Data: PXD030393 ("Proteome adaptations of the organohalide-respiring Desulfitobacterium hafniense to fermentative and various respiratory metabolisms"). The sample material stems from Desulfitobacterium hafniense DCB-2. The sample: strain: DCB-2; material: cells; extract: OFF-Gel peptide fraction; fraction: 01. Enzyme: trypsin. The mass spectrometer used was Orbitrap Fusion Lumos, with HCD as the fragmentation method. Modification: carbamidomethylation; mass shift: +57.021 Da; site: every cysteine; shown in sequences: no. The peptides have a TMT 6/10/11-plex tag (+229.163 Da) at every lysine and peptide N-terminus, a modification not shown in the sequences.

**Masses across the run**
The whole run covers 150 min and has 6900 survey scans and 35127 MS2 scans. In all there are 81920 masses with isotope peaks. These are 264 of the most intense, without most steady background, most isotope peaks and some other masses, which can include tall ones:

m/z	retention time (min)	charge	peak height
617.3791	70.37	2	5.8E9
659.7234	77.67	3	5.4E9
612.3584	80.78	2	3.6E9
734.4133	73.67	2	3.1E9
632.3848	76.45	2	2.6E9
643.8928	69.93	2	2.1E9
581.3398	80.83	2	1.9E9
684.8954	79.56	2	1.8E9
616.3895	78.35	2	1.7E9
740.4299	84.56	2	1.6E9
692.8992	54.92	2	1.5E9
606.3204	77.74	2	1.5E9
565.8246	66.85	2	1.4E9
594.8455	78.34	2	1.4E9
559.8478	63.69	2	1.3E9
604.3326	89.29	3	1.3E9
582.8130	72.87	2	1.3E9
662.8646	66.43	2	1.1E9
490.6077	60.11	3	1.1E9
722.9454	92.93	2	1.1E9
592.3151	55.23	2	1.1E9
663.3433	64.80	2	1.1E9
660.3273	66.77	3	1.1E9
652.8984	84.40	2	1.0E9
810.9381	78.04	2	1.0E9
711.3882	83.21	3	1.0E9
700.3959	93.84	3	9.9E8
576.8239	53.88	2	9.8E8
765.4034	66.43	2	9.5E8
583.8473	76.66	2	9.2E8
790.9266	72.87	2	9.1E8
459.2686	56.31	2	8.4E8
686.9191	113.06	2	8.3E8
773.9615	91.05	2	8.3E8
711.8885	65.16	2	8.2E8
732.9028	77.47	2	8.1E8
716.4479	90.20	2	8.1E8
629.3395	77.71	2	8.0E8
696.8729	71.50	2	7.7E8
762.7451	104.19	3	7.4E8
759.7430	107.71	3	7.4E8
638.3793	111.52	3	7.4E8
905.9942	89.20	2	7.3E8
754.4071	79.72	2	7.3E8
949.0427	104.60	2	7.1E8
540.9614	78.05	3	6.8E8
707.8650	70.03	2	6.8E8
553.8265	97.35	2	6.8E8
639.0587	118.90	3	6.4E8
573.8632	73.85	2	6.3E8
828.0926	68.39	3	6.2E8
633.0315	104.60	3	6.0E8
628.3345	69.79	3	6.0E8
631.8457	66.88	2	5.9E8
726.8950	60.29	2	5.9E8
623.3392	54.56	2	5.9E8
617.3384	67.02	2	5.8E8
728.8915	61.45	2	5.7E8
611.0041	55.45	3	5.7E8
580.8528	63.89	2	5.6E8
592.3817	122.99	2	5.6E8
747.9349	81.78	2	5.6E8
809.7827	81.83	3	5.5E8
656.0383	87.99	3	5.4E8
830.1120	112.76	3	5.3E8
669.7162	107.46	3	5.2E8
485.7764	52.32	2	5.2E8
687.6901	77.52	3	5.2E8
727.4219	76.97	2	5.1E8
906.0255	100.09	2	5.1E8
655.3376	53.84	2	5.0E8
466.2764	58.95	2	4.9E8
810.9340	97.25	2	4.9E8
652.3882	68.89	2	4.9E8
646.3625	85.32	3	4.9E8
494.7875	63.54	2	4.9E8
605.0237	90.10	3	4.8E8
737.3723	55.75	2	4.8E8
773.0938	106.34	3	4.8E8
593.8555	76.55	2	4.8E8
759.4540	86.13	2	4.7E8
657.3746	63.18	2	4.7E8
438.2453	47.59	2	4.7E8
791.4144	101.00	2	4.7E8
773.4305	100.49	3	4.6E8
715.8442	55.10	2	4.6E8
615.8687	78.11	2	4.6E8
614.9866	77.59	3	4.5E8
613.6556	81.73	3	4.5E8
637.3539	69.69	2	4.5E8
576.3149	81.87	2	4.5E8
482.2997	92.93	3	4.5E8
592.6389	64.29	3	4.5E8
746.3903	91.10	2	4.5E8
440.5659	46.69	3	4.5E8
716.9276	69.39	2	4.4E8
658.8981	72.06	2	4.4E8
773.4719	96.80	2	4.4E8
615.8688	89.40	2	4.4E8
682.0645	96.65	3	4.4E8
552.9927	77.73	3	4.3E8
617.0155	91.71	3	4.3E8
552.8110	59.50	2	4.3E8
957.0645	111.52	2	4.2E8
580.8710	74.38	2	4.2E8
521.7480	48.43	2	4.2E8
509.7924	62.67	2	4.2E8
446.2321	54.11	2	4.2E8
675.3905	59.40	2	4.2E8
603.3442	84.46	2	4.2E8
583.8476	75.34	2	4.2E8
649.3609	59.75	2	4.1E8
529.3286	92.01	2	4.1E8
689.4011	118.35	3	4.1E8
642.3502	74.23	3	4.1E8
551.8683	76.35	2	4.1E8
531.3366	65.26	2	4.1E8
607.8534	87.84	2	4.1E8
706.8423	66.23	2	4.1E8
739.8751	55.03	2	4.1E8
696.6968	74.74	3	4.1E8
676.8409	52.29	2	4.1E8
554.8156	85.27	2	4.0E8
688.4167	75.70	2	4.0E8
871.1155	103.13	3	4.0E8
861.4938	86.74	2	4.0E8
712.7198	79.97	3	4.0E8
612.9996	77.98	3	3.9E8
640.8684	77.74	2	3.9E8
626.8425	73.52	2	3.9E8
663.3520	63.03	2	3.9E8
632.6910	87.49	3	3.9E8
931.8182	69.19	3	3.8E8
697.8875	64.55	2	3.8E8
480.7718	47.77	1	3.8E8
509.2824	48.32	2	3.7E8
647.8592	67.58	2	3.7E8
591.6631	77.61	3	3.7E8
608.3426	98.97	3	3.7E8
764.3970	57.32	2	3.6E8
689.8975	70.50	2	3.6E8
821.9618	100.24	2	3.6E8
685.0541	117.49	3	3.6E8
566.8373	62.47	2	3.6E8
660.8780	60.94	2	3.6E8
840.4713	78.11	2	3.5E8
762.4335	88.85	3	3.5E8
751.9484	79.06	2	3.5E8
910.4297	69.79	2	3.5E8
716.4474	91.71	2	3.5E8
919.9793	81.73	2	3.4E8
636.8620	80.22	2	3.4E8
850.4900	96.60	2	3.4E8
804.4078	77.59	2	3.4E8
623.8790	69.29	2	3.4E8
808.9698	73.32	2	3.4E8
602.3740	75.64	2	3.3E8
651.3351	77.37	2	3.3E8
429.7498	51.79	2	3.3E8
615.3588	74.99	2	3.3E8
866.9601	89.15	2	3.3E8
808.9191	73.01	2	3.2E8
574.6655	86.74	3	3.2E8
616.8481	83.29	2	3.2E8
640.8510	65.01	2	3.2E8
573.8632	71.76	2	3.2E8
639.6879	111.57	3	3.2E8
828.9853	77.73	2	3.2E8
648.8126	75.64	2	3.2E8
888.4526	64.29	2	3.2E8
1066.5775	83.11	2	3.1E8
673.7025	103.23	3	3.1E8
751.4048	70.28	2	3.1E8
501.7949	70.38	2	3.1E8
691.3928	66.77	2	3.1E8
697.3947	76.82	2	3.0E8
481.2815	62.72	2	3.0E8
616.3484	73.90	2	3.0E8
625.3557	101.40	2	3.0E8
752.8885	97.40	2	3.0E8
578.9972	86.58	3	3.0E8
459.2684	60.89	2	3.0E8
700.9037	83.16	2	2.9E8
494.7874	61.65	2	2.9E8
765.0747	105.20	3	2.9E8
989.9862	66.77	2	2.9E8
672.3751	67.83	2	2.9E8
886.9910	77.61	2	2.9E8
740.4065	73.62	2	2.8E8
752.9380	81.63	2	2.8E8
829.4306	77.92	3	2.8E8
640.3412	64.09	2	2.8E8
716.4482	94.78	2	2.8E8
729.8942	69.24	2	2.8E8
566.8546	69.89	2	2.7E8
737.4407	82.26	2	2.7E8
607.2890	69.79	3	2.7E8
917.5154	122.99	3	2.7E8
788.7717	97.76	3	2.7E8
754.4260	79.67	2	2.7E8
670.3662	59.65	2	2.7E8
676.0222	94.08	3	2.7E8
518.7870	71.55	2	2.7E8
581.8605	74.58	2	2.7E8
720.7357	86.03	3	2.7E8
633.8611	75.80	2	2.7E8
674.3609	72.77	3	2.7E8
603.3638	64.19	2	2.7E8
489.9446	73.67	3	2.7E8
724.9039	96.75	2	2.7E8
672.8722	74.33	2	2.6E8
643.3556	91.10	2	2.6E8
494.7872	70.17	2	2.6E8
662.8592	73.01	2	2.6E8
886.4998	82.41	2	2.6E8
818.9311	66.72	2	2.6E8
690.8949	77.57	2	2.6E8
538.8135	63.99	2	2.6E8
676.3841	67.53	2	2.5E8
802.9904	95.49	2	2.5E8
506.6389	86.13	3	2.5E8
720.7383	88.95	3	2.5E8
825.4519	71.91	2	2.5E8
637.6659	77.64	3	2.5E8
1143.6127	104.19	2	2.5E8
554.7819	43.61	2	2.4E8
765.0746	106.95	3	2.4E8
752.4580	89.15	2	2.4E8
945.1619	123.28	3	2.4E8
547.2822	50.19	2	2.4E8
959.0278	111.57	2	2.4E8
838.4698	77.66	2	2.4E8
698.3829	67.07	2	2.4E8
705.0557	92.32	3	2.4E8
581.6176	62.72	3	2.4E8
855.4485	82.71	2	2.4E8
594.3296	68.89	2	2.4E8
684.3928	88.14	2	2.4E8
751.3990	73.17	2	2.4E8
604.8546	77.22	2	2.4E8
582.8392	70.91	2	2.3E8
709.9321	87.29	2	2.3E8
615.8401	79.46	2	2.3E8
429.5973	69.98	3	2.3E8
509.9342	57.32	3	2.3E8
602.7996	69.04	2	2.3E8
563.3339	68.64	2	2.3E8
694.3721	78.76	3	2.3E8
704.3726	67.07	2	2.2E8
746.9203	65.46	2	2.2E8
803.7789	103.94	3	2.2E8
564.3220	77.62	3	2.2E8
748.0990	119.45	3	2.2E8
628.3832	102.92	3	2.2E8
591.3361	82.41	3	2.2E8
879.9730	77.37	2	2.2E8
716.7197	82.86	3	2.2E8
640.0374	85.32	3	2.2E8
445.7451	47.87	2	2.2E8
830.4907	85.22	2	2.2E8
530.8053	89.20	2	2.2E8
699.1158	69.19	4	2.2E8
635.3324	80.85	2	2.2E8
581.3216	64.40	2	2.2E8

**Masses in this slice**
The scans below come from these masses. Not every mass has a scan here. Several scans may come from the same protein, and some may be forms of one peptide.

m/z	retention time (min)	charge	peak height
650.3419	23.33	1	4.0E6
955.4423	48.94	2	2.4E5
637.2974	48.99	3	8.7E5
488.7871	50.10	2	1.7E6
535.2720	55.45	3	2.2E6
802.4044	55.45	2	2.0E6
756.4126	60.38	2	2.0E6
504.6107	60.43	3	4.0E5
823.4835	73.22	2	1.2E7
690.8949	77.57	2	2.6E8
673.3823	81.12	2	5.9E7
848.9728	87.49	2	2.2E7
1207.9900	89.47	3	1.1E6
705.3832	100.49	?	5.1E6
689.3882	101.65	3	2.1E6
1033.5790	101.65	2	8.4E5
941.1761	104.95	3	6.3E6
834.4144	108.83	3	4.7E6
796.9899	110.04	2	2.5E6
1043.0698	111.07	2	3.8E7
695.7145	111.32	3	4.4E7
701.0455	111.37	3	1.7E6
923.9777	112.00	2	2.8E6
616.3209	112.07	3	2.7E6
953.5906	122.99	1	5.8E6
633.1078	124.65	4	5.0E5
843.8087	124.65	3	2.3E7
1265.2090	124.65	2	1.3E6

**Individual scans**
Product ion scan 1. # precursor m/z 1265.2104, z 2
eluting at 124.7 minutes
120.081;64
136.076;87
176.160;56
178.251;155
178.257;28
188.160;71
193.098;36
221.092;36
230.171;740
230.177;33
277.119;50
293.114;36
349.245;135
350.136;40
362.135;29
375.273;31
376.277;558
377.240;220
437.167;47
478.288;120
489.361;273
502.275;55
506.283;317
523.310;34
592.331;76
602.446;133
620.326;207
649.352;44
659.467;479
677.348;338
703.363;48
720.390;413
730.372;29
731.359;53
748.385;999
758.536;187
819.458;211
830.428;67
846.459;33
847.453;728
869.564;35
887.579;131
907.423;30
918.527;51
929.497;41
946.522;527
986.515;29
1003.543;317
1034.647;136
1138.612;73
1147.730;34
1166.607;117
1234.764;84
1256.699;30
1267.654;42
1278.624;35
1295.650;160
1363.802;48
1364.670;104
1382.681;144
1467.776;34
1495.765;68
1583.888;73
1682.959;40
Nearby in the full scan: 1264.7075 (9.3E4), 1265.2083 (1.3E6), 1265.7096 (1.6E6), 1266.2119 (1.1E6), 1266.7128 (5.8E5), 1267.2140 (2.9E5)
Proposed sequence: FENGAVVGYESLFEVGLIK
Est. probability: 0.99
From: Large ribosomal subunit protein uL15 (rplO, B8G1Y5)
Fragment matches: 376.277: y1 | 489.361: y2 | 602.446: y3 | 659.467: y4 | 758.536: y5 | 887.579: y6 | 1034.647: y7 | 1147.730: y8 | 1234.764: y9 | 1363.802: y10 | 1583.888: y12 | 1682.959: y13 | 377.240: b1 | 506.283: b2 | 620.326: b3 | 677.348: b4 | 748.385: b5 | 847.453: b6 | 946.522: b7 | 1003.543: b8 | 1166.607: b9 | 1295.650: b10 | 1382.681: b11 | 1495.765: b12 | 869.564: y6-18 | 918.527: y15-17^2 | 730.372: b5-18 | 731.359: b5-17 | 830.428: b6-17 | 929.497: b7-17 | 986.515: b8-17 | 1278.624: b10-17 | 1364.670: b11-18 | 349.245: a1 | 478.288: a2 | 592.331: a3 | 649.352: a4 | 720.390: a5 | 819.458: a6 | 1138.612: a9 | 1267.654: a10 | 1467.776: a12 | 1256.699: precursor-17^2 | 193.098: int. GY-28 | 221.092: int. GY | 277.119: int. FE | 293.114: int. YE | 350.136: int. GYE | 437.167: int. GYES | 120.081: immonium F | 136.076: immonium Y | 230.171: tag ion

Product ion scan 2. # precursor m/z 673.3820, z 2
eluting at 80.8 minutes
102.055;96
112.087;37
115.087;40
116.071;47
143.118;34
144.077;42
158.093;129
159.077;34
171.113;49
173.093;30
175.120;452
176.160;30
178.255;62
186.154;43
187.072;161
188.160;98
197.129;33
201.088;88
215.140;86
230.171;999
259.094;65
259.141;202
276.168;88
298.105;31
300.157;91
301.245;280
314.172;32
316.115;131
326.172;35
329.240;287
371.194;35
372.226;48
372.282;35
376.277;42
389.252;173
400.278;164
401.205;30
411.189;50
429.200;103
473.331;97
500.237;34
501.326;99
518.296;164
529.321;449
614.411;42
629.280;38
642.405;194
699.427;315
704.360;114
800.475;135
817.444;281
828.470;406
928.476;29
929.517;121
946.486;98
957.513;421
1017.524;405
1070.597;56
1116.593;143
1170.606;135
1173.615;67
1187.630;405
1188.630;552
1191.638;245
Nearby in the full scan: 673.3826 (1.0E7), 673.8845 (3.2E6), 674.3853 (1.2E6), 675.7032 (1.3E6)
Proposed sequence: VAELGEEITR
Est. probability: 0.99
From: Hypoxanthine phosphoribosyltransferase (Dhaf_1437, B8FNW6)
Fragment matches: 175.120: y1 | 276.168: y2 | 389.252: y3 | 518.296: y4 | 704.360: y6 | 817.444: y7 | 946.486: y8 | 1017.524: y9 | 329.240: b1 | 400.278: b2 | 529.321: b3 | 642.405: b4 | 699.427: b5 | 828.470: b6 | 957.513: b7 | 1070.597: b8 | 158.093: y1-17 | 259.141: y2-17 | 372.226: y3-17 | 928.476: y8-18 | 301.245: a1 | 372.282: a2 | 501.326: a3 | 614.411: a4 | 800.475: a6 | 929.517: a7 | 143.118: int. LG-28 | 159.077: int. GE-28 | 171.113: int. LG | 173.093: int. AE-28 | 187.072: int. GE | 197.129: int. IT-18 | 201.088: int. AE | 215.140: int. IT | 259.094: int. EE | 298.105: int. GEE-18 | 300.157: int. ELG | 314.172: int. AEL | 316.115: int. GEE | 371.194: int. AELG | 429.200: int. ELGE | 102.055: immonium E | 112.087: immonium R-17 | 230.171: tag ion

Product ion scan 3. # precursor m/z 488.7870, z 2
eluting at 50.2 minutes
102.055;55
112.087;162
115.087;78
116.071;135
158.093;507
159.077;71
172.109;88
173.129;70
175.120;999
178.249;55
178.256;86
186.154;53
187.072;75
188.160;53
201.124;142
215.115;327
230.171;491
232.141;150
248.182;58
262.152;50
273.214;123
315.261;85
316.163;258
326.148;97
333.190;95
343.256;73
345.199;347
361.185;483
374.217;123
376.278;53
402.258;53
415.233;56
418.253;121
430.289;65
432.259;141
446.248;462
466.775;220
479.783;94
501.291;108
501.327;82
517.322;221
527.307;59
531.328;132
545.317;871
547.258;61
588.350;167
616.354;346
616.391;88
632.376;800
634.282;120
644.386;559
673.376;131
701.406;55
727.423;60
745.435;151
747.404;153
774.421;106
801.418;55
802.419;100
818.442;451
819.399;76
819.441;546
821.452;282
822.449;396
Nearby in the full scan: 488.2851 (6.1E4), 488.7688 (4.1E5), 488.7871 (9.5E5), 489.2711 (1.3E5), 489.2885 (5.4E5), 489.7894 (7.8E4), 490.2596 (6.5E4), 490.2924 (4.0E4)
Proposed sequence: DTVVTGR
Est. probability: 0.99
From: Probable nitronate monooxygenase (Dhaf_3819, B8FRS5)
Fragment matches: 175.120: y1 | 232.141: y2 | 333.190: y3 | 432.259: y4 | 531.328: y5 | 632.376: y6 | 345.199: b1 | 446.248: b2 | 545.317: b3 | 644.386: b4 | 745.435: b5 | 158.093: y1-17 | 215.115: y2-17 | 316.163: y3-17 | 415.233: y4-17 | 527.307: b3-18 | 727.423: b5-18 | 418.253: a2 | 517.322: a3 | 616.391: a4 | 479.783: precursor-18^2 | 159.077: int. TG | 173.129: int. TV-28 | 201.124: int. TV | 112.087: immonium R-17 | 230.171: tag ion

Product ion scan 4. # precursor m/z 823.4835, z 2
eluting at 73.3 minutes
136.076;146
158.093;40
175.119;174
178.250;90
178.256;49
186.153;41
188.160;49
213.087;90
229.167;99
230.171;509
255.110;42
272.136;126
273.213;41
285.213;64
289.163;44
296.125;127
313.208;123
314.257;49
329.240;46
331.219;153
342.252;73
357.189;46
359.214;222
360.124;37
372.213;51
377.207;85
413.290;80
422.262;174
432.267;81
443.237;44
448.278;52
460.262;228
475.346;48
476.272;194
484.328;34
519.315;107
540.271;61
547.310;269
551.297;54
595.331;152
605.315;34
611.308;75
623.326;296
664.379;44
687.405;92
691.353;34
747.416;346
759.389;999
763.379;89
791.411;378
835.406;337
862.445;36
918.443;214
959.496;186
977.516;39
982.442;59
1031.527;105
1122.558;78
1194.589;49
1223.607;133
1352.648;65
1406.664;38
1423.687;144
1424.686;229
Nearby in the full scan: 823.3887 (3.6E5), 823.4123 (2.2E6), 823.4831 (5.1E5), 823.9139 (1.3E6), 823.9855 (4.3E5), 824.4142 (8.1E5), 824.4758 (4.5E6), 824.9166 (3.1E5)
Proposed sequence: unidentified

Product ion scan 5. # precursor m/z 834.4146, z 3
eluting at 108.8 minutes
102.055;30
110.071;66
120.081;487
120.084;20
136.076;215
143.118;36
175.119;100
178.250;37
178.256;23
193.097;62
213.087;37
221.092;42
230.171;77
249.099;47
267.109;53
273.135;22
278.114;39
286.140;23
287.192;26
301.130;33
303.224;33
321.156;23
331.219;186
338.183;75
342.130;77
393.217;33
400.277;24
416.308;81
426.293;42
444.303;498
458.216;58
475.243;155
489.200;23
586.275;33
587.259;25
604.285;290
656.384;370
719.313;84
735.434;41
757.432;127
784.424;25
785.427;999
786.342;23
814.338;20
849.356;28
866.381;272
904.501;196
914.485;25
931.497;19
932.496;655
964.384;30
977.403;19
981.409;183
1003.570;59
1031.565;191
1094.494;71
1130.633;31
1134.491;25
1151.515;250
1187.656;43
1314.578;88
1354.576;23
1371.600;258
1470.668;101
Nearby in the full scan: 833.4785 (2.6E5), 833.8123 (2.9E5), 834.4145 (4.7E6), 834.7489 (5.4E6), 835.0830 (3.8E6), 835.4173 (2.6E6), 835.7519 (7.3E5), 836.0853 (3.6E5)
Proposed sequence: TIPDEFVVGYGLDFDEHYR
Est. probability: 0.99
From: Hypoxanthine phosphoribosyltransferase (Dhaf_1437, B8FNW6)
Fragment matches: 175.119: y1 | 338.183: y2 | 475.243: y3 | 604.285: y4 | 719.313: y5 | 866.381: y6 | 981.409: y7 | 1094.494: y8 | 1151.515: y9 | 1314.578: y10 | 1371.600: y11 | 1470.668: y12 | 331.219: b1 | 444.303: b2 | 656.384: b4 | 785.427: b5 | 932.496: b6 | 1031.565: b7 | 1130.633: b8 | 1187.656: b9 | 321.156: y2-17 | 458.216: y3-17 | 586.275: y4-18 | 587.259: y4-17 | 849.356: y6-17 | 964.384: y7-17 | 1134.491: y9-17 | 1354.576: y11-17 | 426.293: b2-18 | 914.485: b6-18 | 303.224: a1 | 416.308: a2 | 757.432: a5 | 904.501: a6 | 1003.570: a7 | 193.097: int. GY-28 | 213.087: int. PD | 221.092: int. GY | 249.099: int. EH-18 | 267.109: int. EH | 273.135: int. HY-28 | 278.114: int. GYG | 286.140: int. GLD | 301.130: int. HY | 342.130: int. PDE | 489.200: int. PDEF | 102.055: immonium E | 110.071: immonium H | 120.081: immonium F | 136.076: immonium Y | 230.171: tag ion

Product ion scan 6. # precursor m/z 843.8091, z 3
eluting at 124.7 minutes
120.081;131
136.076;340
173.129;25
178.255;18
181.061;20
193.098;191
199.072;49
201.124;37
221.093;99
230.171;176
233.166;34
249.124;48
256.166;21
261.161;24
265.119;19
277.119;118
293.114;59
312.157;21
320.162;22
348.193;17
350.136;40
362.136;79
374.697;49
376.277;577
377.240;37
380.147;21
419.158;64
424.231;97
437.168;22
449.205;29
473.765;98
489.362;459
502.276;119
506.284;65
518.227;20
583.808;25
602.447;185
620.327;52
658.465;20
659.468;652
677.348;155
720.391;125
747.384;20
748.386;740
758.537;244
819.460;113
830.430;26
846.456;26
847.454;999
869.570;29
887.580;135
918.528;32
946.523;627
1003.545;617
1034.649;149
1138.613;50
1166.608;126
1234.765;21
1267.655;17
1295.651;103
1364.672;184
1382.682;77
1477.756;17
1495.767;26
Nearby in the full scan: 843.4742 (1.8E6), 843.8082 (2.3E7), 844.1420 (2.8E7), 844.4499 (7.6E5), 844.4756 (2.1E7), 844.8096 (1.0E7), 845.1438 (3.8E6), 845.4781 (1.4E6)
The same neutral mass as scan 1, at another charge and at about the same time. Recurring here: that scan's y1, y2, y3, y4, y5, y6, y7 and y9.
Proposed sequence: FENGAVVGYESLFEVGLIK
Est. probability: 0.99
From: Large ribosomal subunit protein uL15 (rplO, B8G1Y5)
Fragment matches: 376.277: y1 | 489.362: y2 | 602.447: y3 | 659.468: y4 | 758.537: y5 | 887.580: y6 | 1034.649: y7 | 1234.765: y9 | 377.240: b1 | 506.284: b2 | 620.327: b3 | 677.348: b4 | 748.386: b5 | 847.454: b6 | 946.523: b7 | 1003.545: b8 | 1166.608: b9 | 1295.651: b10 | 1382.682: b11 | 1495.767: b12 | 869.570: y6-18 | 918.528: y15-17^2 | 830.430: b6-17 | 1364.672: b11-18 | 1477.756: b12-18 | 720.391: a5 | 819.460: a6 | 1138.613: a9 | 1267.655: a10 | 173.129: int. SL-28 | 193.098: int. GY-28 | 201.124: int. SL | 221.093: int. GY | 233.166: int. LF-28 | 249.124: int. FE-28 | 256.166: int. VVG | 261.161: int. LF | 265.119: int. YE-28 | 277.119: int. FE | 293.114: int. YE | 320.162: int. VGY | 348.193: int. SLF | 350.136: int. GYE | 362.136: int. YES-18 | 380.147: int. YES | 437.168: int. GYES | 449.205: int. VGYE | 120.081: immonium F | 136.076: immonium Y | 230.171: tag ion

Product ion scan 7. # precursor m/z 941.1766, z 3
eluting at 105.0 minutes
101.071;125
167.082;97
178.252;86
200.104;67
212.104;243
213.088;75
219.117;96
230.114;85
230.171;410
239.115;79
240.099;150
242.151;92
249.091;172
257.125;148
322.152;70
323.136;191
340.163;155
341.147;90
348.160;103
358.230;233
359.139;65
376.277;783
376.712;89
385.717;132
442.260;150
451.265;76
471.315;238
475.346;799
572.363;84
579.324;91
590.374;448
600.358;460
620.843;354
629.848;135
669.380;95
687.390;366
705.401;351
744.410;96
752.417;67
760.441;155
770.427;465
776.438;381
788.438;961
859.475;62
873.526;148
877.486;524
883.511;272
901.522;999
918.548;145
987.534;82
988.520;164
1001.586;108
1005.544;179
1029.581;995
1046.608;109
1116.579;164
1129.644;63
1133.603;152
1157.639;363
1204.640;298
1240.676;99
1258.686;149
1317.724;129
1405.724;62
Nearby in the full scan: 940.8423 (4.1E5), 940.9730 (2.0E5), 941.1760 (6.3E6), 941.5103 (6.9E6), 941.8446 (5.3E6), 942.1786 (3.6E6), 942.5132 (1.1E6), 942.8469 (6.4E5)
Proposed sequence: QLESTLQQTM[Oxidation]VLAQQTADDVK
Est. probability: 0.99
From: DivIVA family protein (Dhaf_4043, B8FT37)
Fragment matches: 376.277: y1 | 475.346: y2 | 590.374: y3 | 705.401: y4 | 776.438: y5 | 877.486: y6 | 1005.544: y7 | 1133.603: y8 | 1204.640: y9 | 1317.724: y10 | 358.230: b1 | 471.315: b2 | 600.358: b3 | 687.390: b4 | 788.438: b5 | 901.522: b6 | 1029.581: b7 | 1157.639: b8 | 1258.686: b9 | 1405.724: b10 | 859.475: y6-18 | 987.534: y7-18 | 988.520: y7-17 | 1116.579: y8-17 | 669.380: b4-18 | 770.427: b5-18 | 883.511: b6-18 | 1240.676: b9-18 | 572.363: a3 | 760.441: a5 | 873.526: a6 | 1001.586: a7 | 1129.644: a8 | 200.104: int. AQ | 212.104: int. QT-18 | 230.114: int. QT | 242.151: int. LQ | 249.091: int. TM[Oxidation] | 257.125: int. QQ | 348.160: int. TM[Oxidation]V | 101.071: immonium Q | 230.171: tag ion

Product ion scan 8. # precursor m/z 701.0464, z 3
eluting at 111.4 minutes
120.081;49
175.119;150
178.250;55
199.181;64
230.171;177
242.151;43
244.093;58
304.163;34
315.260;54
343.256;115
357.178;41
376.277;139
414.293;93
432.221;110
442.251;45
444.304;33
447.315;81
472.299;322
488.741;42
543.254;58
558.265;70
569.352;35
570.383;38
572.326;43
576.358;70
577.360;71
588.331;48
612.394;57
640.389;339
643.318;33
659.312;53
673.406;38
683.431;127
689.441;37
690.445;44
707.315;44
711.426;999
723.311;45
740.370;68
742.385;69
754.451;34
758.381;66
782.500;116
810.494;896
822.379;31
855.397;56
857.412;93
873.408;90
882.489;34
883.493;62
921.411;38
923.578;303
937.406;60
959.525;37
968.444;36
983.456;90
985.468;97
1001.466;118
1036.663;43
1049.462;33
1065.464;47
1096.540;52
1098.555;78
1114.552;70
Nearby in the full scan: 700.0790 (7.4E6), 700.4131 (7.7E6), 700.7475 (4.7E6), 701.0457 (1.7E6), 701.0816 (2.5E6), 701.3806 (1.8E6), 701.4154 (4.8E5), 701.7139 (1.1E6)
Proposed sequence: IEPAAVIIQDVM[Dioxidation]QGAER
Est. probability: 0.90
From: Probable nitronate monooxygenase (Dhaf_3819, B8FRS5)
Fragment matches: 175.119: y1 | 304.163: y2 | 432.221: y4 | 723.311: y6 | 822.379: y7 | 937.406: y8 | 1065.464: y9 | 343.256: b1 | 472.299: b2 | 569.352: b3 | 640.389: b4 | 711.426: b5 | 810.494: b6 | 923.578: b7 | 1036.663: b8 | 543.254: y5-17 | 758.381: y14-17^2 | 315.260: a1 | 444.304: a2 | 612.394: a4 | 683.431: a5 | 782.500: a6 | 242.151: int. IQ | 244.093: int. QD | 357.178: int. IQD | 230.171: tag ion

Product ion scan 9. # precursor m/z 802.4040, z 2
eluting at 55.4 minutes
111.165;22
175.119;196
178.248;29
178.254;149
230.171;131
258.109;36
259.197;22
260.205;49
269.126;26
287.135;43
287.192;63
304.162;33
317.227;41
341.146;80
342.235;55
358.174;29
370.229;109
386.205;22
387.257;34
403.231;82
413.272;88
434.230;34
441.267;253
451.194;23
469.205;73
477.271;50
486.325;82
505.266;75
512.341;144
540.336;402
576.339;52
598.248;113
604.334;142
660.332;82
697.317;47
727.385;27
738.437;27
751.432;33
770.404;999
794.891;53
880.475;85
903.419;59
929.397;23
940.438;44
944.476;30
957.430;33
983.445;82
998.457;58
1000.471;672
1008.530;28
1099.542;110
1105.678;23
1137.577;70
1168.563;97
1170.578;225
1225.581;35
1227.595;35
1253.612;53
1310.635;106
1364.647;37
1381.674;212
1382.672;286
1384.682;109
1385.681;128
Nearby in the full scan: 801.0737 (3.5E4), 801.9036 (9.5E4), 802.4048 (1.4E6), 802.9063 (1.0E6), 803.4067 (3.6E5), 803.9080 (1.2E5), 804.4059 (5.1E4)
Proposed sequence: GM[Oxidation]AVPGGEQEVER
Est. probability: 0.99
From: Transposase IS3/IS911 family protein (Dhaf_4452, B8FVQ4)
Fragment matches: 175.119: y1 | 304.162: y2 | 403.231: y3 | 660.332: y5 | 903.419: y8 | 1000.471: y9 | 1099.542: y10 | 1170.578: y11 | 287.192: b1 | 434.230: b2 | 505.266: b3 | 604.334: b4 | 944.476: b8 | 287.135: y2-17 | 386.205: y3-17 | 983.445: y9-17 | 1253.612: y12-64 | 370.229: b2-64 | 441.267: b3-64 | 540.336: b4-64 | 751.432: b7-64 | 880.475: b8-64 | 1008.530: b9-64 | 1137.577: b10-64 | 259.197: a1 | 477.271: a3 | 576.339: a4 | 770.404: precursor-64^2 | 341.146: int. PGGE | 469.205: int. PGGEQ | 598.248: int. PGGEQE | 230.171: tag ion

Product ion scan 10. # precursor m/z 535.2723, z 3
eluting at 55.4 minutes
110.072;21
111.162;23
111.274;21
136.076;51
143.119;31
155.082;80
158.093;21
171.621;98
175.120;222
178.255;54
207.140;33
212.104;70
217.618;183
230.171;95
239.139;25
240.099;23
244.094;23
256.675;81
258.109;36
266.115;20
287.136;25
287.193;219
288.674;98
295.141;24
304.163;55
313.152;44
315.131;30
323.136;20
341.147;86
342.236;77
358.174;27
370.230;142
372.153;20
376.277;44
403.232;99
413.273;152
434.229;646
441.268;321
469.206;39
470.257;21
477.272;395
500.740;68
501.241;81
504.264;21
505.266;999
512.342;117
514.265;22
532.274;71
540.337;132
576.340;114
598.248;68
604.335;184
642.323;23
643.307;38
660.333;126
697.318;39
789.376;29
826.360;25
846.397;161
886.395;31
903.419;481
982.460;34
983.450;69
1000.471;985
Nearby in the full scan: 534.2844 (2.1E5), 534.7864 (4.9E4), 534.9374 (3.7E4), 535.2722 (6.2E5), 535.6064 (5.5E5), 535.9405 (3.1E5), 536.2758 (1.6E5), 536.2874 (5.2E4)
The same neutral mass as scan 9, at another charge and at about the same time. The peaks in common include that scan's b3, b4, y1, y2, y3, y5, y8 and y9.
Proposed sequence: GM[Oxidation]AVPGGEQEVER
Est. probability: 0.99
From: Transposase IS3/IS911 family protein (Dhaf_4452, B8FVQ4)
Fragment matches: 175.120: y1 | 304.163: y2 | 403.232: y3 | 532.274: y4 | 660.333: y5 | 789.376: y6 | 846.397: y7 | 903.419: y8 | 1000.471: y9 | 500.740: y9^2 | 287.193: b1 | 434.229: b2 | 505.266: b3 | 604.335: b4 | 158.093: y1-17 | 287.136: y2-17 | 514.265: y4-18 | 642.323: y5-18 | 643.307: y5-17 | 886.395: y8-17 | 982.460: y9-18 | 983.450: y9-17 | 370.230: b2-64 | 441.268: b3-64 | 540.337: b4-64 | 477.272: a3 | 576.340: a4 | 155.082: int. PG | 212.104: int. PGG | 240.099: int. EQ-18 | 244.094: int. GGE | 258.109: int. EQ | 315.131: int. GEQ | 341.147: int. PGGE | 372.153: int. GGEQ | 469.206: int. PGGEQ | 598.248: int. PGGEQE | 230.171: tag ion | 501.241: y9^2 isotope

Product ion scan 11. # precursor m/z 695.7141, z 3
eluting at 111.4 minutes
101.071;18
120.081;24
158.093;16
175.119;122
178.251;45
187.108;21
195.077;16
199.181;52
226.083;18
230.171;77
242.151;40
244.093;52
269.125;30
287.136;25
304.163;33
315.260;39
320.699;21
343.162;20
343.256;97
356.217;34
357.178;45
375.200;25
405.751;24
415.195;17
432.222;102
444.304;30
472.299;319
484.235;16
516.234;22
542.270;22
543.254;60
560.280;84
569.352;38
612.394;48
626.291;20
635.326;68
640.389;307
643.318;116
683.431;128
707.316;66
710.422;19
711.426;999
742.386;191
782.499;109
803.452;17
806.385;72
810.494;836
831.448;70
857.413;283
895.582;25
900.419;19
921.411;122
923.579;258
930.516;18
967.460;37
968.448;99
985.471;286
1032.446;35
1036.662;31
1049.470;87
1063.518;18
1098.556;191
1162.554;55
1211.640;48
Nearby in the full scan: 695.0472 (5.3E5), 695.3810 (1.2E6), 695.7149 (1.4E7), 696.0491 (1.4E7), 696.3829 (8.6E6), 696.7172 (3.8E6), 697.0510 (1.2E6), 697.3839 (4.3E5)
Compared with scan 8, this peptide measures about 16.00 Da lighter. Recurring here: that scan's b4, b5, b6, b7, b8, y1, y2 and y4. Shifted by that mass: that scan's y6 to 707.316, y7 to 806.385, y8 to 921.411, y9 to 1049.470.
Proposed sequence: IEPAAVIIQDVM[Oxidation]QGAER
Est. probability: 0.99
From: Probable nitronate monooxygenase (Dhaf_3819, B8FRS5)
Fragment matches: 175.119: y1 | 304.163: y2 | 375.200: y3 | 432.222: y4 | 560.280: y5 | 707.316: y6 | 806.385: y7 | 921.411: y8 | 1049.470: y9 | 1162.554: y10 | 343.256: b1 | 472.299: b2 | 569.352: b3 | 640.389: b4 | 711.426: b5 | 810.494: b6 | 923.579: b7 | 1036.662: b8 | 158.093: y1-17 | 287.136: y2-17 | 415.195: y4-17 | 542.270: y5-18 | 543.254: y5-17 | 643.318: y6-64 | 742.386: y7-64 | 857.413: y8-64 | 985.471: y9-64 | 1032.446: y9-17 | 516.234: y9-18^2 | 1098.556: y10-64 | 1211.640: y11-64 | 315.260: a1 | 444.304: a2 | 612.394: a4 | 683.431: a5 | 782.499: a6 | 895.582: a7 | 242.151: int. IQ | 244.093: int. QD | 343.162: int. QDV | 357.178: int. IQD | 101.071: immonium Q | 230.171: tag ion

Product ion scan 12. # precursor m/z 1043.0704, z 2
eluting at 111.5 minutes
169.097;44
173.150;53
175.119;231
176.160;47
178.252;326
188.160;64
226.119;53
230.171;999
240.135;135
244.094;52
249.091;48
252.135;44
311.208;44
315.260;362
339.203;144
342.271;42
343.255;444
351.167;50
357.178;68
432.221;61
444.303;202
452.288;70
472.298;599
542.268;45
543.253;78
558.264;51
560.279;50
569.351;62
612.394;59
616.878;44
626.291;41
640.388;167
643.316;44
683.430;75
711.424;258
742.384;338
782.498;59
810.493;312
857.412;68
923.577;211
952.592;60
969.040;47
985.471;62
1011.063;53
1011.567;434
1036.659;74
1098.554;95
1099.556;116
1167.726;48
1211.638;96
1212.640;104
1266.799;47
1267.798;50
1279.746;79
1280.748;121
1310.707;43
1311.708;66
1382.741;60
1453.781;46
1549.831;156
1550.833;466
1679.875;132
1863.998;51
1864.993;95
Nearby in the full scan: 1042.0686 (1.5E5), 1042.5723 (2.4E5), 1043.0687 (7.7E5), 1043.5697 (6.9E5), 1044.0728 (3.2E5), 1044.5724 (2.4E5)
Same neutral mass as scan 11, in a different charge state and at about the same time. Shared peaks include that scan's b4, b5, b6, b7, b8, y1, y4 and y5.
Proposed sequence: IEPAAVIIQDVM[Oxidation]QGAER
Est. probability: 0.99
From: Probable nitronate monooxygenase (Dhaf_3819, B8FRS5)
Fragment matches: 175.119: y1 | 432.221: y4 | 560.279: y5 | 343.255: b1 | 472.298: b2 | 569.351: b3 | 640.388: b4 | 711.424: b5 | 810.493: b6 | 923.577: b7 | 1036.659: b8 | 1279.746: b10 | 542.268: y5-18 | 543.253: y5-17 | 643.316: y6-64 | 742.384: y7-64 | 857.412: y8-64 | 985.471: y9-64 | 1098.554: y10-64 | 1211.638: y11-64 | 1310.707: y12-64 | 1549.831: y15-64 | 315.260: a1 | 444.303: a2 | 612.394: a4 | 683.430: a5 | 782.498: a6 | 1011.063: precursor-64^2 | 240.135: int. PAA | 339.203: int. PAAV | 357.178: int. IQD | 452.288: int. PAAVI | 230.171: tag ion | 1099.556: y10-64 isotope | 1212.640: y11-64 isotope | 1280.748: b10 isotope | 1311.708: y12-64 isotope

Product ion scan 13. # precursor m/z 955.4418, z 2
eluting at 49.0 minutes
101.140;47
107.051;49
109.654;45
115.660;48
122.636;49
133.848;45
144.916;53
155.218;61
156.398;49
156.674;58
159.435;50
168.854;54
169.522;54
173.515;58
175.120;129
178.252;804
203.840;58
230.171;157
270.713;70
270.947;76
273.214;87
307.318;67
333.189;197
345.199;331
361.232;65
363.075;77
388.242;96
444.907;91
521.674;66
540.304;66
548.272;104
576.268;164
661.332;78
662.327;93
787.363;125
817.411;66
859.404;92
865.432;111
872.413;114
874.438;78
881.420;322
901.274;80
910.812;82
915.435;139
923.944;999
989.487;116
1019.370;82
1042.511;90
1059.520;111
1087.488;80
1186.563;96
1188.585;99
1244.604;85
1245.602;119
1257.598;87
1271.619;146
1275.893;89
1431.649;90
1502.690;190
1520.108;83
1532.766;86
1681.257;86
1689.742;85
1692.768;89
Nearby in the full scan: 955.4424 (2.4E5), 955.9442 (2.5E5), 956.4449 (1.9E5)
Proposed sequence: DACM[Oxidation]QANGGVAQEASR
Est. probability: 0.99
From: Transposase IS3/IS911 family protein (Dhaf_4452, B8FVQ4)
Fragment matches: 175.120: y1 | 333.189: y3 | 661.332: y6 | 817.411: y8 | 874.438: y9 | 1059.520: y11 | 345.199: b1 | 576.268: b3 | 787.363: b5-64 | 388.242: a2 | 548.272: a3 | 230.171: tag ion

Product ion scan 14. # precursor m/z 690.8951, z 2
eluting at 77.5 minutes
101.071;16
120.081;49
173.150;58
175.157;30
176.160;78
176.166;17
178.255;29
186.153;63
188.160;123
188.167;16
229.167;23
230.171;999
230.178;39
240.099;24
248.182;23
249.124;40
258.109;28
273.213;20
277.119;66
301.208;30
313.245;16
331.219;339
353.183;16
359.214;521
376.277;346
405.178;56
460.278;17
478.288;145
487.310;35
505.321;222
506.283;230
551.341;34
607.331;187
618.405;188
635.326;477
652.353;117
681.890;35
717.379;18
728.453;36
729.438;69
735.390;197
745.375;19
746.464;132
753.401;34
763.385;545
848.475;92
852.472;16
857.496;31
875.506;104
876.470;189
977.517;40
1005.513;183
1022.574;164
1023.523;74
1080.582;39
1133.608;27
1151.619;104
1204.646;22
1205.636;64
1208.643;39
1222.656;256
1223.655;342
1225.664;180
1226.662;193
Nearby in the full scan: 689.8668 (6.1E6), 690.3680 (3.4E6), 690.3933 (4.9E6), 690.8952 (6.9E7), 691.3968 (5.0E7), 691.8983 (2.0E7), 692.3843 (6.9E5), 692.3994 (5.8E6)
Proposed sequence: EFEQLEK
Est. probability: 0.99
From: Probable nitronate monooxygenase (Dhaf_3819, B8FRS5)
Fragment matches: 376.277: y1 | 505.321: y2 | 618.405: y3 | 746.464: y4 | 875.506: y5 | 1022.574: y6 | 359.214: b1 | 506.283: b2 | 635.326: b3 | 763.385: b4 | 876.470: b5 | 1005.513: b6 | 487.310: y2-18 | 728.453: y4-18 | 729.438: y4-17 | 857.496: y5-18 | 745.375: b4-18 | 331.219: a1 | 478.288: a2 | 607.331: a3 | 735.390: a4 | 848.475: a5 | 977.517: a6 | 681.890: precursor-18^2 | 240.099: int. EQ-18 | 249.124: int. FE-28 | 258.109: int. EQ | 277.119: int. FE | 405.178: int. FEQ | 101.071: immonium Q | 120.081: immonium F | 230.171: tag ion

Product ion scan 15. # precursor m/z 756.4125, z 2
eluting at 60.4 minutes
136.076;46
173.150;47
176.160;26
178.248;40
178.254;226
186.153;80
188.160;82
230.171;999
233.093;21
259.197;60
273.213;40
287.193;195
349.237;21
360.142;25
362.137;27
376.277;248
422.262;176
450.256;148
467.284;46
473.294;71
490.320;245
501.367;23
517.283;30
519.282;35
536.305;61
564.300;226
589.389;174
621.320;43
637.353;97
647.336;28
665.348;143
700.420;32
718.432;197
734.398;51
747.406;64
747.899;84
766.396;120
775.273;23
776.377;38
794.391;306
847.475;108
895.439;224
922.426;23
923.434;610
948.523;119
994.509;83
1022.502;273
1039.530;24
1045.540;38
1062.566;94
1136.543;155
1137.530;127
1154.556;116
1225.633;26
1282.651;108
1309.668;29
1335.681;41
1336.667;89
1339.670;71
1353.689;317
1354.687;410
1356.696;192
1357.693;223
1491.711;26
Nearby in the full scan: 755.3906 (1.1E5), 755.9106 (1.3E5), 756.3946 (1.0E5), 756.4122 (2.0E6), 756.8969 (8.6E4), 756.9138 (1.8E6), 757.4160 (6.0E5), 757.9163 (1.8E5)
Proposed sequence: GYNTEEVNK
Est. probability: 0.99
From: DivIVA family protein (Dhaf_4043, B8FT37)
Fragment matches: 376.277: y1 | 490.320: y2 | 589.389: y3 | 718.432: y4 | 847.475: y5 | 948.523: y6 | 1062.566: y7 | 1225.633: y8 | 287.193: b1 | 450.256: b2 | 564.300: b3 | 665.348: b4 | 794.391: b5 | 923.434: b6 | 1022.502: b7 | 1136.543: b8 | 473.294: y2-17 | 700.420: y4-18 | 1045.540: y7-17 | 647.336: b4-18 | 776.377: b5-18 | 259.197: a1 | 422.262: a2 | 536.305: a3 | 637.353: a4 | 766.396: a5 | 895.439: a6 | 994.509: a7 | 747.406: precursor-18^2 | 747.899: precursor-17^2 | 360.142: int. TEE | 136.076: immonium Y | 230.171: tag ion

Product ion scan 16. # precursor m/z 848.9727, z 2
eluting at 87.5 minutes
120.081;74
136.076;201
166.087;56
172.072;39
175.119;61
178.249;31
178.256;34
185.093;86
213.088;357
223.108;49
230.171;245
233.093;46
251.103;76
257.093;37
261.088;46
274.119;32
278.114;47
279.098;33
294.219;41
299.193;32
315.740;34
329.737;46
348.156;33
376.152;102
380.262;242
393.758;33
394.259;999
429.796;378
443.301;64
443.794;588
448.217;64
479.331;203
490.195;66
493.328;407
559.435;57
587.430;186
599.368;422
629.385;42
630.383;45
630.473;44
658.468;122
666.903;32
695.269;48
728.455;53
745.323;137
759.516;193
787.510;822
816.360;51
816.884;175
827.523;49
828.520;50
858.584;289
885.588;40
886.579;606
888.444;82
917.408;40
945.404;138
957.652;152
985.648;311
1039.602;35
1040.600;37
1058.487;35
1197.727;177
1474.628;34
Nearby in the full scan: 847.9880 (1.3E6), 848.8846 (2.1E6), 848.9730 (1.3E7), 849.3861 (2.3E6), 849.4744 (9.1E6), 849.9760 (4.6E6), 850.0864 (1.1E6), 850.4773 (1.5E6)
Proposed sequence: KAEVVPDYNGF
Est. probability: 0.99
From: Hypoxanthine phosphoribosyltransferase (Dhaf_1437, B8FNW6)
Fragment matches: 166.087: y1 | 223.108: y2 | 587.430: b1 | 658.468: b2 | 787.510: b3 | 886.579: b4 | 985.648: b5 | 493.328: b5^2 | 1197.727: b7 | 599.368: b7^2 | 695.269: y6-17 | 559.435: a1 | 630.473: a2 | 759.516: a3 | 858.584: a4 | 957.652: a5 | 172.072: int. NG | 185.093: int. PD-28 | 213.088: int. PD | 251.103: int. DY-28 | 278.114: int. YN | 279.098: int. DY | 376.152: int. PDY | 490.195: int. PDYN | 120.081: immonium F | 136.076: immonium Y | 230.171: tag ion

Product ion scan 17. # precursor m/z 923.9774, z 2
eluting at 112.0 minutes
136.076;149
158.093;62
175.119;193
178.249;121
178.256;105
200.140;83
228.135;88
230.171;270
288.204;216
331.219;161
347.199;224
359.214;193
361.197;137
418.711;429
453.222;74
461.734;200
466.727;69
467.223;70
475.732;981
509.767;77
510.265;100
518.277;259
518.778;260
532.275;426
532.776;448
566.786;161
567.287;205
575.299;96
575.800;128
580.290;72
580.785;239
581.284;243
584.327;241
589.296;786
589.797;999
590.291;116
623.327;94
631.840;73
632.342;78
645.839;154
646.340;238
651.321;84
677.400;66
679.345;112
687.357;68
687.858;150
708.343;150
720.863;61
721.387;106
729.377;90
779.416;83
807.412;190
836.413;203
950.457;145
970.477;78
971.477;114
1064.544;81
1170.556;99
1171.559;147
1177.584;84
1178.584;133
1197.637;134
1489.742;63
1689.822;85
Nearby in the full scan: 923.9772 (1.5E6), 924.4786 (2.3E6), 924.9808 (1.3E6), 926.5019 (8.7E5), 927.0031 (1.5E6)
Proposed sequence: EYEGVYAEIFELR
Est. probability: 0.90
From: DivIVA family protein (Dhaf_4043, B8FT37)
Fragment matches: 175.119: y1 | 288.204: y2 | 677.400: y5 | 359.214: b1 | 651.321: b3 | 708.343: b4 | 807.412: b5 | 970.477: b6 | 1170.556: b8 | 158.093: y1-17 | 331.219: a1 | 623.327: a3 | 779.416: a5 | 136.076: immonium Y | 230.171: tag ion

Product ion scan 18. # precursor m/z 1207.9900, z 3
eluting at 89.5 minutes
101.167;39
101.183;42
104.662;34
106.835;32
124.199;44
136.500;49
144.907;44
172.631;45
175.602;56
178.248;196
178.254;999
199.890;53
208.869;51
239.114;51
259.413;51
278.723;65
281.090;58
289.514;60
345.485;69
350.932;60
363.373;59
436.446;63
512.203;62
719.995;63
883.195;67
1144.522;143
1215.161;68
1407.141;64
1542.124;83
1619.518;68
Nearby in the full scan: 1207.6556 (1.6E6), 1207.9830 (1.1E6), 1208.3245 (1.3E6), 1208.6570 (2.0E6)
Proposed sequence: unknown

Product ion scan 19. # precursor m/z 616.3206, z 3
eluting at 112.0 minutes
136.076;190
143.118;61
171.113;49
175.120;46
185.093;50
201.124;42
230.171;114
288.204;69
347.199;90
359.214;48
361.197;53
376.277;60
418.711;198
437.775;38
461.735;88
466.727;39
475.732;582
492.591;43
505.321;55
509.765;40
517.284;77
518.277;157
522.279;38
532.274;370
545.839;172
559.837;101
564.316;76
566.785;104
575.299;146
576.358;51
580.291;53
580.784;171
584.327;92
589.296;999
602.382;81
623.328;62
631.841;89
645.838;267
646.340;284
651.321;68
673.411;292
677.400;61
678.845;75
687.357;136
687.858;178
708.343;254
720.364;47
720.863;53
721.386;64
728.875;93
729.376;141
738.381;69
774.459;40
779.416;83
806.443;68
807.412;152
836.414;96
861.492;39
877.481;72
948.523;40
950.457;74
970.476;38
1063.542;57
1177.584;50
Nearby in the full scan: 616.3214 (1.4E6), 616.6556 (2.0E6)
Same neutral mass as scan 17, in a different charge state and at about the same time. Shared peaks include that scan's b1, b3, b4, b5, b6, y1, y2 and y5.
Proposed sequence: EYEGVYAEIFELR
Est. probability: 0.99
From: DivIVA family protein (Dhaf_4043, B8FT37)
Fragment matches: 175.120: y1 | 288.204: y2 | 564.316: y4 | 677.400: y5 | 806.443: y6 | 877.481: y7 | 359.214: b1 | 522.279: b2 | 651.321: b3 | 708.343: b4 | 807.412: b5 | 970.476: b6 | 623.328: a3 | 779.416: a5 | 136.076: immonium Y | 230.171: tag ion

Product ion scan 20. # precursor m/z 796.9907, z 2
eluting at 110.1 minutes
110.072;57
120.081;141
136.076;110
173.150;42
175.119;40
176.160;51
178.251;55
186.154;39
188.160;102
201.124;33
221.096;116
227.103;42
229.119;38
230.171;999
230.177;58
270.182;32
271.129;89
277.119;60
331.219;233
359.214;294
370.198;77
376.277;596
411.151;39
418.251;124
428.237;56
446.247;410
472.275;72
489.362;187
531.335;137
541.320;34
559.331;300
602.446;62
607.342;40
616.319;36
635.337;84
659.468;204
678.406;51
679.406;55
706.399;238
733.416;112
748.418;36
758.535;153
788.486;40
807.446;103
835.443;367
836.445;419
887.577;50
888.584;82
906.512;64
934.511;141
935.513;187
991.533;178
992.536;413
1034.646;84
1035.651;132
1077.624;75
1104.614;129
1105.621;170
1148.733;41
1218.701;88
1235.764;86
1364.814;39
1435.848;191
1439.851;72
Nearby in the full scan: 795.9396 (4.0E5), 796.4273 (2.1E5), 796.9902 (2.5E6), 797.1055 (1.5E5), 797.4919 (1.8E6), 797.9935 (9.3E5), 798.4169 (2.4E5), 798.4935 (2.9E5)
Relative to scan 6, the neutral mass is about 936.44 Da lighter. Recurring here: scan 6's y1, y2, y3, y4, y5, y6 and y7. Shifted by that mass: that scan's b10 to 359.214 (b1 here), b11 to 446.247 (b2 here), b12 to 559.331 (b3 here).
Proposed sequence: ESLFEVGLIK
Est. probability: 0.99
From: Large ribosomal subunit protein uL15 (rplO, B8G1Y5)
Fragment matches: 376.277: y1 | 489.362: y2 | 602.446: y3 | 659.468: y4 | 758.535: y5 | 887.577: y6 | 1034.646: y7 | 359.214: b1 | 446.247: b2 | 559.331: b3 | 706.399: b4 | 835.443: b5 | 934.511: b6 | 991.533: b7 | 1104.614: b8 | 428.237: b2-18 | 541.320: b3-18 | 331.219: a1 | 418.251: a2 | 531.335: a3 | 678.406: a4 | 807.446: a5 | 906.512: a6 | 201.124: int. SL | 229.119: int. EV | 270.182: int. VGL | 277.119: int. FE | 120.081: immonium F | 230.171: tag ion | 1105.621: b8 isotope

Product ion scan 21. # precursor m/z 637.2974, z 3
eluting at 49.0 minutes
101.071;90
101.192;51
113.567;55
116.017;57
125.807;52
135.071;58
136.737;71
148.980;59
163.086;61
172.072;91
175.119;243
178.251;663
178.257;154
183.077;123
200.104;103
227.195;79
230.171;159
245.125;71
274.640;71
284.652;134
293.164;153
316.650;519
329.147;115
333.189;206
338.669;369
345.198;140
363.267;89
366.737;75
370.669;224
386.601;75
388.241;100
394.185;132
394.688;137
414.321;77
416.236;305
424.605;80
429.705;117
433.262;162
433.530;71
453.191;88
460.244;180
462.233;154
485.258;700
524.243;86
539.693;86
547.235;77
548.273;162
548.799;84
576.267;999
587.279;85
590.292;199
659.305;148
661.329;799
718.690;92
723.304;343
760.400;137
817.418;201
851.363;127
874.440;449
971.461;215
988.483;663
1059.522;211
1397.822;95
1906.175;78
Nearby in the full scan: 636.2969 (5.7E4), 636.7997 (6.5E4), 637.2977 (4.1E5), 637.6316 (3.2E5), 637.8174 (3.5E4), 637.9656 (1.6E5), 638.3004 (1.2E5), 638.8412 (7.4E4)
The same neutral mass as scan 13, in a different charge state and at about the same time. Recurring here: scan 13's b1, b3, y1, y3, y6, y8, y9 and y11.
Proposed sequence: DACM[Oxidation]QANGGVAQEASR
Est. probability: 0.99
From: Transposase IS3/IS911 family protein (Dhaf_4452, B8FVQ4)
Fragment matches: 175.119: y1 | 333.189: y3 | 462.233: y4 | 590.292: y5 | 661.329: y6 | 760.400: y7 | 817.418: y8 | 874.440: y9 | 988.483: y10 | 1059.522: y11 | 345.198: b1 | 416.236: b2 | 576.267: b3 | 723.304: b4 | 851.363: b5 | 245.125: y2-17 | 971.461: y10-17 | 659.305: y13-17^2 | 388.241: a2 | 548.273: a3 | 172.072: int. NG | 200.104: int. QA | 329.147: int. AQE | 101.071: immonium Q | 230.171: tag ion

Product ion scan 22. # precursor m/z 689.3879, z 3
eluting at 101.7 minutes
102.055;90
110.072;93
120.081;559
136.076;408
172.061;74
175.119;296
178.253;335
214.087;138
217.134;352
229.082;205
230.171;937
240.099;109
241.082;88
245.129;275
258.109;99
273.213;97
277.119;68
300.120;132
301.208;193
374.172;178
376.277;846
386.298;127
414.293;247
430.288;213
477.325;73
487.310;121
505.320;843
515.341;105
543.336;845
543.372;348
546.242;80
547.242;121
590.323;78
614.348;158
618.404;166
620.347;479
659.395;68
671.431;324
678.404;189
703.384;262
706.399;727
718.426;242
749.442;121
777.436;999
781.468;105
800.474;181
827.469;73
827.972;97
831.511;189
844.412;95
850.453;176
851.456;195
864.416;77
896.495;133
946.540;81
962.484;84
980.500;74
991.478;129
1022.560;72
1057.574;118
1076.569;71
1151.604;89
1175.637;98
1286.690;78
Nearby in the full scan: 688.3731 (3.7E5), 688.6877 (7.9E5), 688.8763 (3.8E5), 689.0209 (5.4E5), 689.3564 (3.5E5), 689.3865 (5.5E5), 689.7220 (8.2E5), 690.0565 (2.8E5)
Proposed sequence: SLLQEQELDYLEK
Est. probability: 0.99
From: Transcriptional regulator, GntR family (Dhaf_1564, B8FP89)
Fragment matches: 376.277: y1 | 505.320: y2 | 618.404: y3 | 781.468: y4 | 896.495: y5 | 430.288: b2 | 543.372: b3 | 671.431: b4 | 800.474: b5 | 1057.574: b7 | 487.310: y2-18 | 102.055: immonium E | 136.076: immonium Y | 230.171: tag ion

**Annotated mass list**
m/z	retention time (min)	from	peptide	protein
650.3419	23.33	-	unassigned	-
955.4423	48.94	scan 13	DACM[Oxidation]QANGGVAQEASR	Transposase IS3/IS911 family protein (B8FVQ4)
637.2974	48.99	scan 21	DACM[Oxidation]QANGGVAQEASR	Transposase IS3/IS911 family protein (B8FVQ4)
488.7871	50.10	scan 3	DTVVTGR	Probable nitronate monooxygenase (B8FRS5)
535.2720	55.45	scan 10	GM[Oxidation]AVPGGEQEVER	Transposase IS3/IS911 family protein (B8FVQ4)
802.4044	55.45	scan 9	GM[Oxidation]AVPGGEQEVER	Transposase IS3/IS911 family protein (B8FVQ4)
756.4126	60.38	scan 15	GYNTEEVNK	DivIVA family protein (B8FT37)
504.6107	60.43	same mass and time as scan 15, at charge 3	GYNTEEVNK	DivIVA family protein (B8FT37)
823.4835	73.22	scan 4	unassigned	-
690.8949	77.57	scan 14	EFEQLEK	Probable nitronate monooxygenase (B8FRS5)
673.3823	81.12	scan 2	VAELGEEITR	Hypoxanthine phosphoribosyltransferase (B8FNW6)
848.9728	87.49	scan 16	KAEVVPDYNGF	Hypoxanthine phosphoribosyltransferase (B8FNW6)
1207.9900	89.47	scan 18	unassigned	-
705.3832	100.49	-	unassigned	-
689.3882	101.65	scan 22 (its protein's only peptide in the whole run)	SLLQEQELDYLEK	Transcriptional regulator, GntR family (B8FP89) (rests on one peptide)
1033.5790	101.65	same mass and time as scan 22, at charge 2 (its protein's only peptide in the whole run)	SLLQEQELDYLEK	Transcriptional regulator, GntR family (B8FP89) (rests on one peptide)
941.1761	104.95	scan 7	QLESTLQQTM[Oxidation]VLAQQTADDVK	DivIVA family protein (B8FT37)
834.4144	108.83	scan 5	TIPDEFVVGYGLDFDEHYR	Hypoxanthine phosphoribosyltransferase (B8FNW6)
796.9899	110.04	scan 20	ESLFEVGLIK	rplO
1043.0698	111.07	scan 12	IEPAAVIIQDVM[Oxidation]QGAER	Probable nitronate monooxygenase (B8FRS5)
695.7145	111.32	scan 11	IEPAAVIIQDVM[Oxidation]QGAER	Probable nitronate monooxygenase (B8FRS5)
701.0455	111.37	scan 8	IEPAAVIIQDVM[Dioxidation]QGAER	Probable nitronate monooxygenase (B8FRS5)
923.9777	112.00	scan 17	EYEGVYAEIFELR	DivIVA family protein (B8FT37)
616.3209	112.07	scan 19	EYEGVYAEIFELR	DivIVA family protein (B8FT37)
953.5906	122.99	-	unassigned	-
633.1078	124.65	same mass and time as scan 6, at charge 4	FENGAVVGYESLFEVGLIK	rplO
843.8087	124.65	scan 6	FENGAVVGYESLFEVGLIK	rplO
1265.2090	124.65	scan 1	FENGAVVGYESLFEVGLIK	rplO

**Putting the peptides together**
- Scans 1, 6 and 20: 2 peptides of Large ribosomal subunit protein uL15 (rplO, B8G1Y5). These scans cover residues 86-104 of its 147 residues.
- Scans 2, 5 and 16: 3 peptides of Hypoxanthine phosphoribosyltransferase (Dhaf_1437, B8FNW6). These scans cover residues 19-28 and 135-164 of its 181 residues.
- Scans 3, 8, 11, 12 and 14: 3 peptides of Probable nitronate monooxygenase (Dhaf_3819, B8FRS5). These scans cover residues 218-224, 240-246 and 288-304 of its 315 residues.
- Scans 7, 15, 17 and 19: 3 peptides of DivIVA family protein (Dhaf_4043, B8FT37). These scans cover residues 19-27, 35-47 and 62-82 of its 152 residues.
- Scans 9, 10, 13 and 21: 2 peptides of Transposase IS3/IS911 family protein (Dhaf_4452, B8FVQ4). These scans cover residues 49-61 and 101-116 of its 165 residues.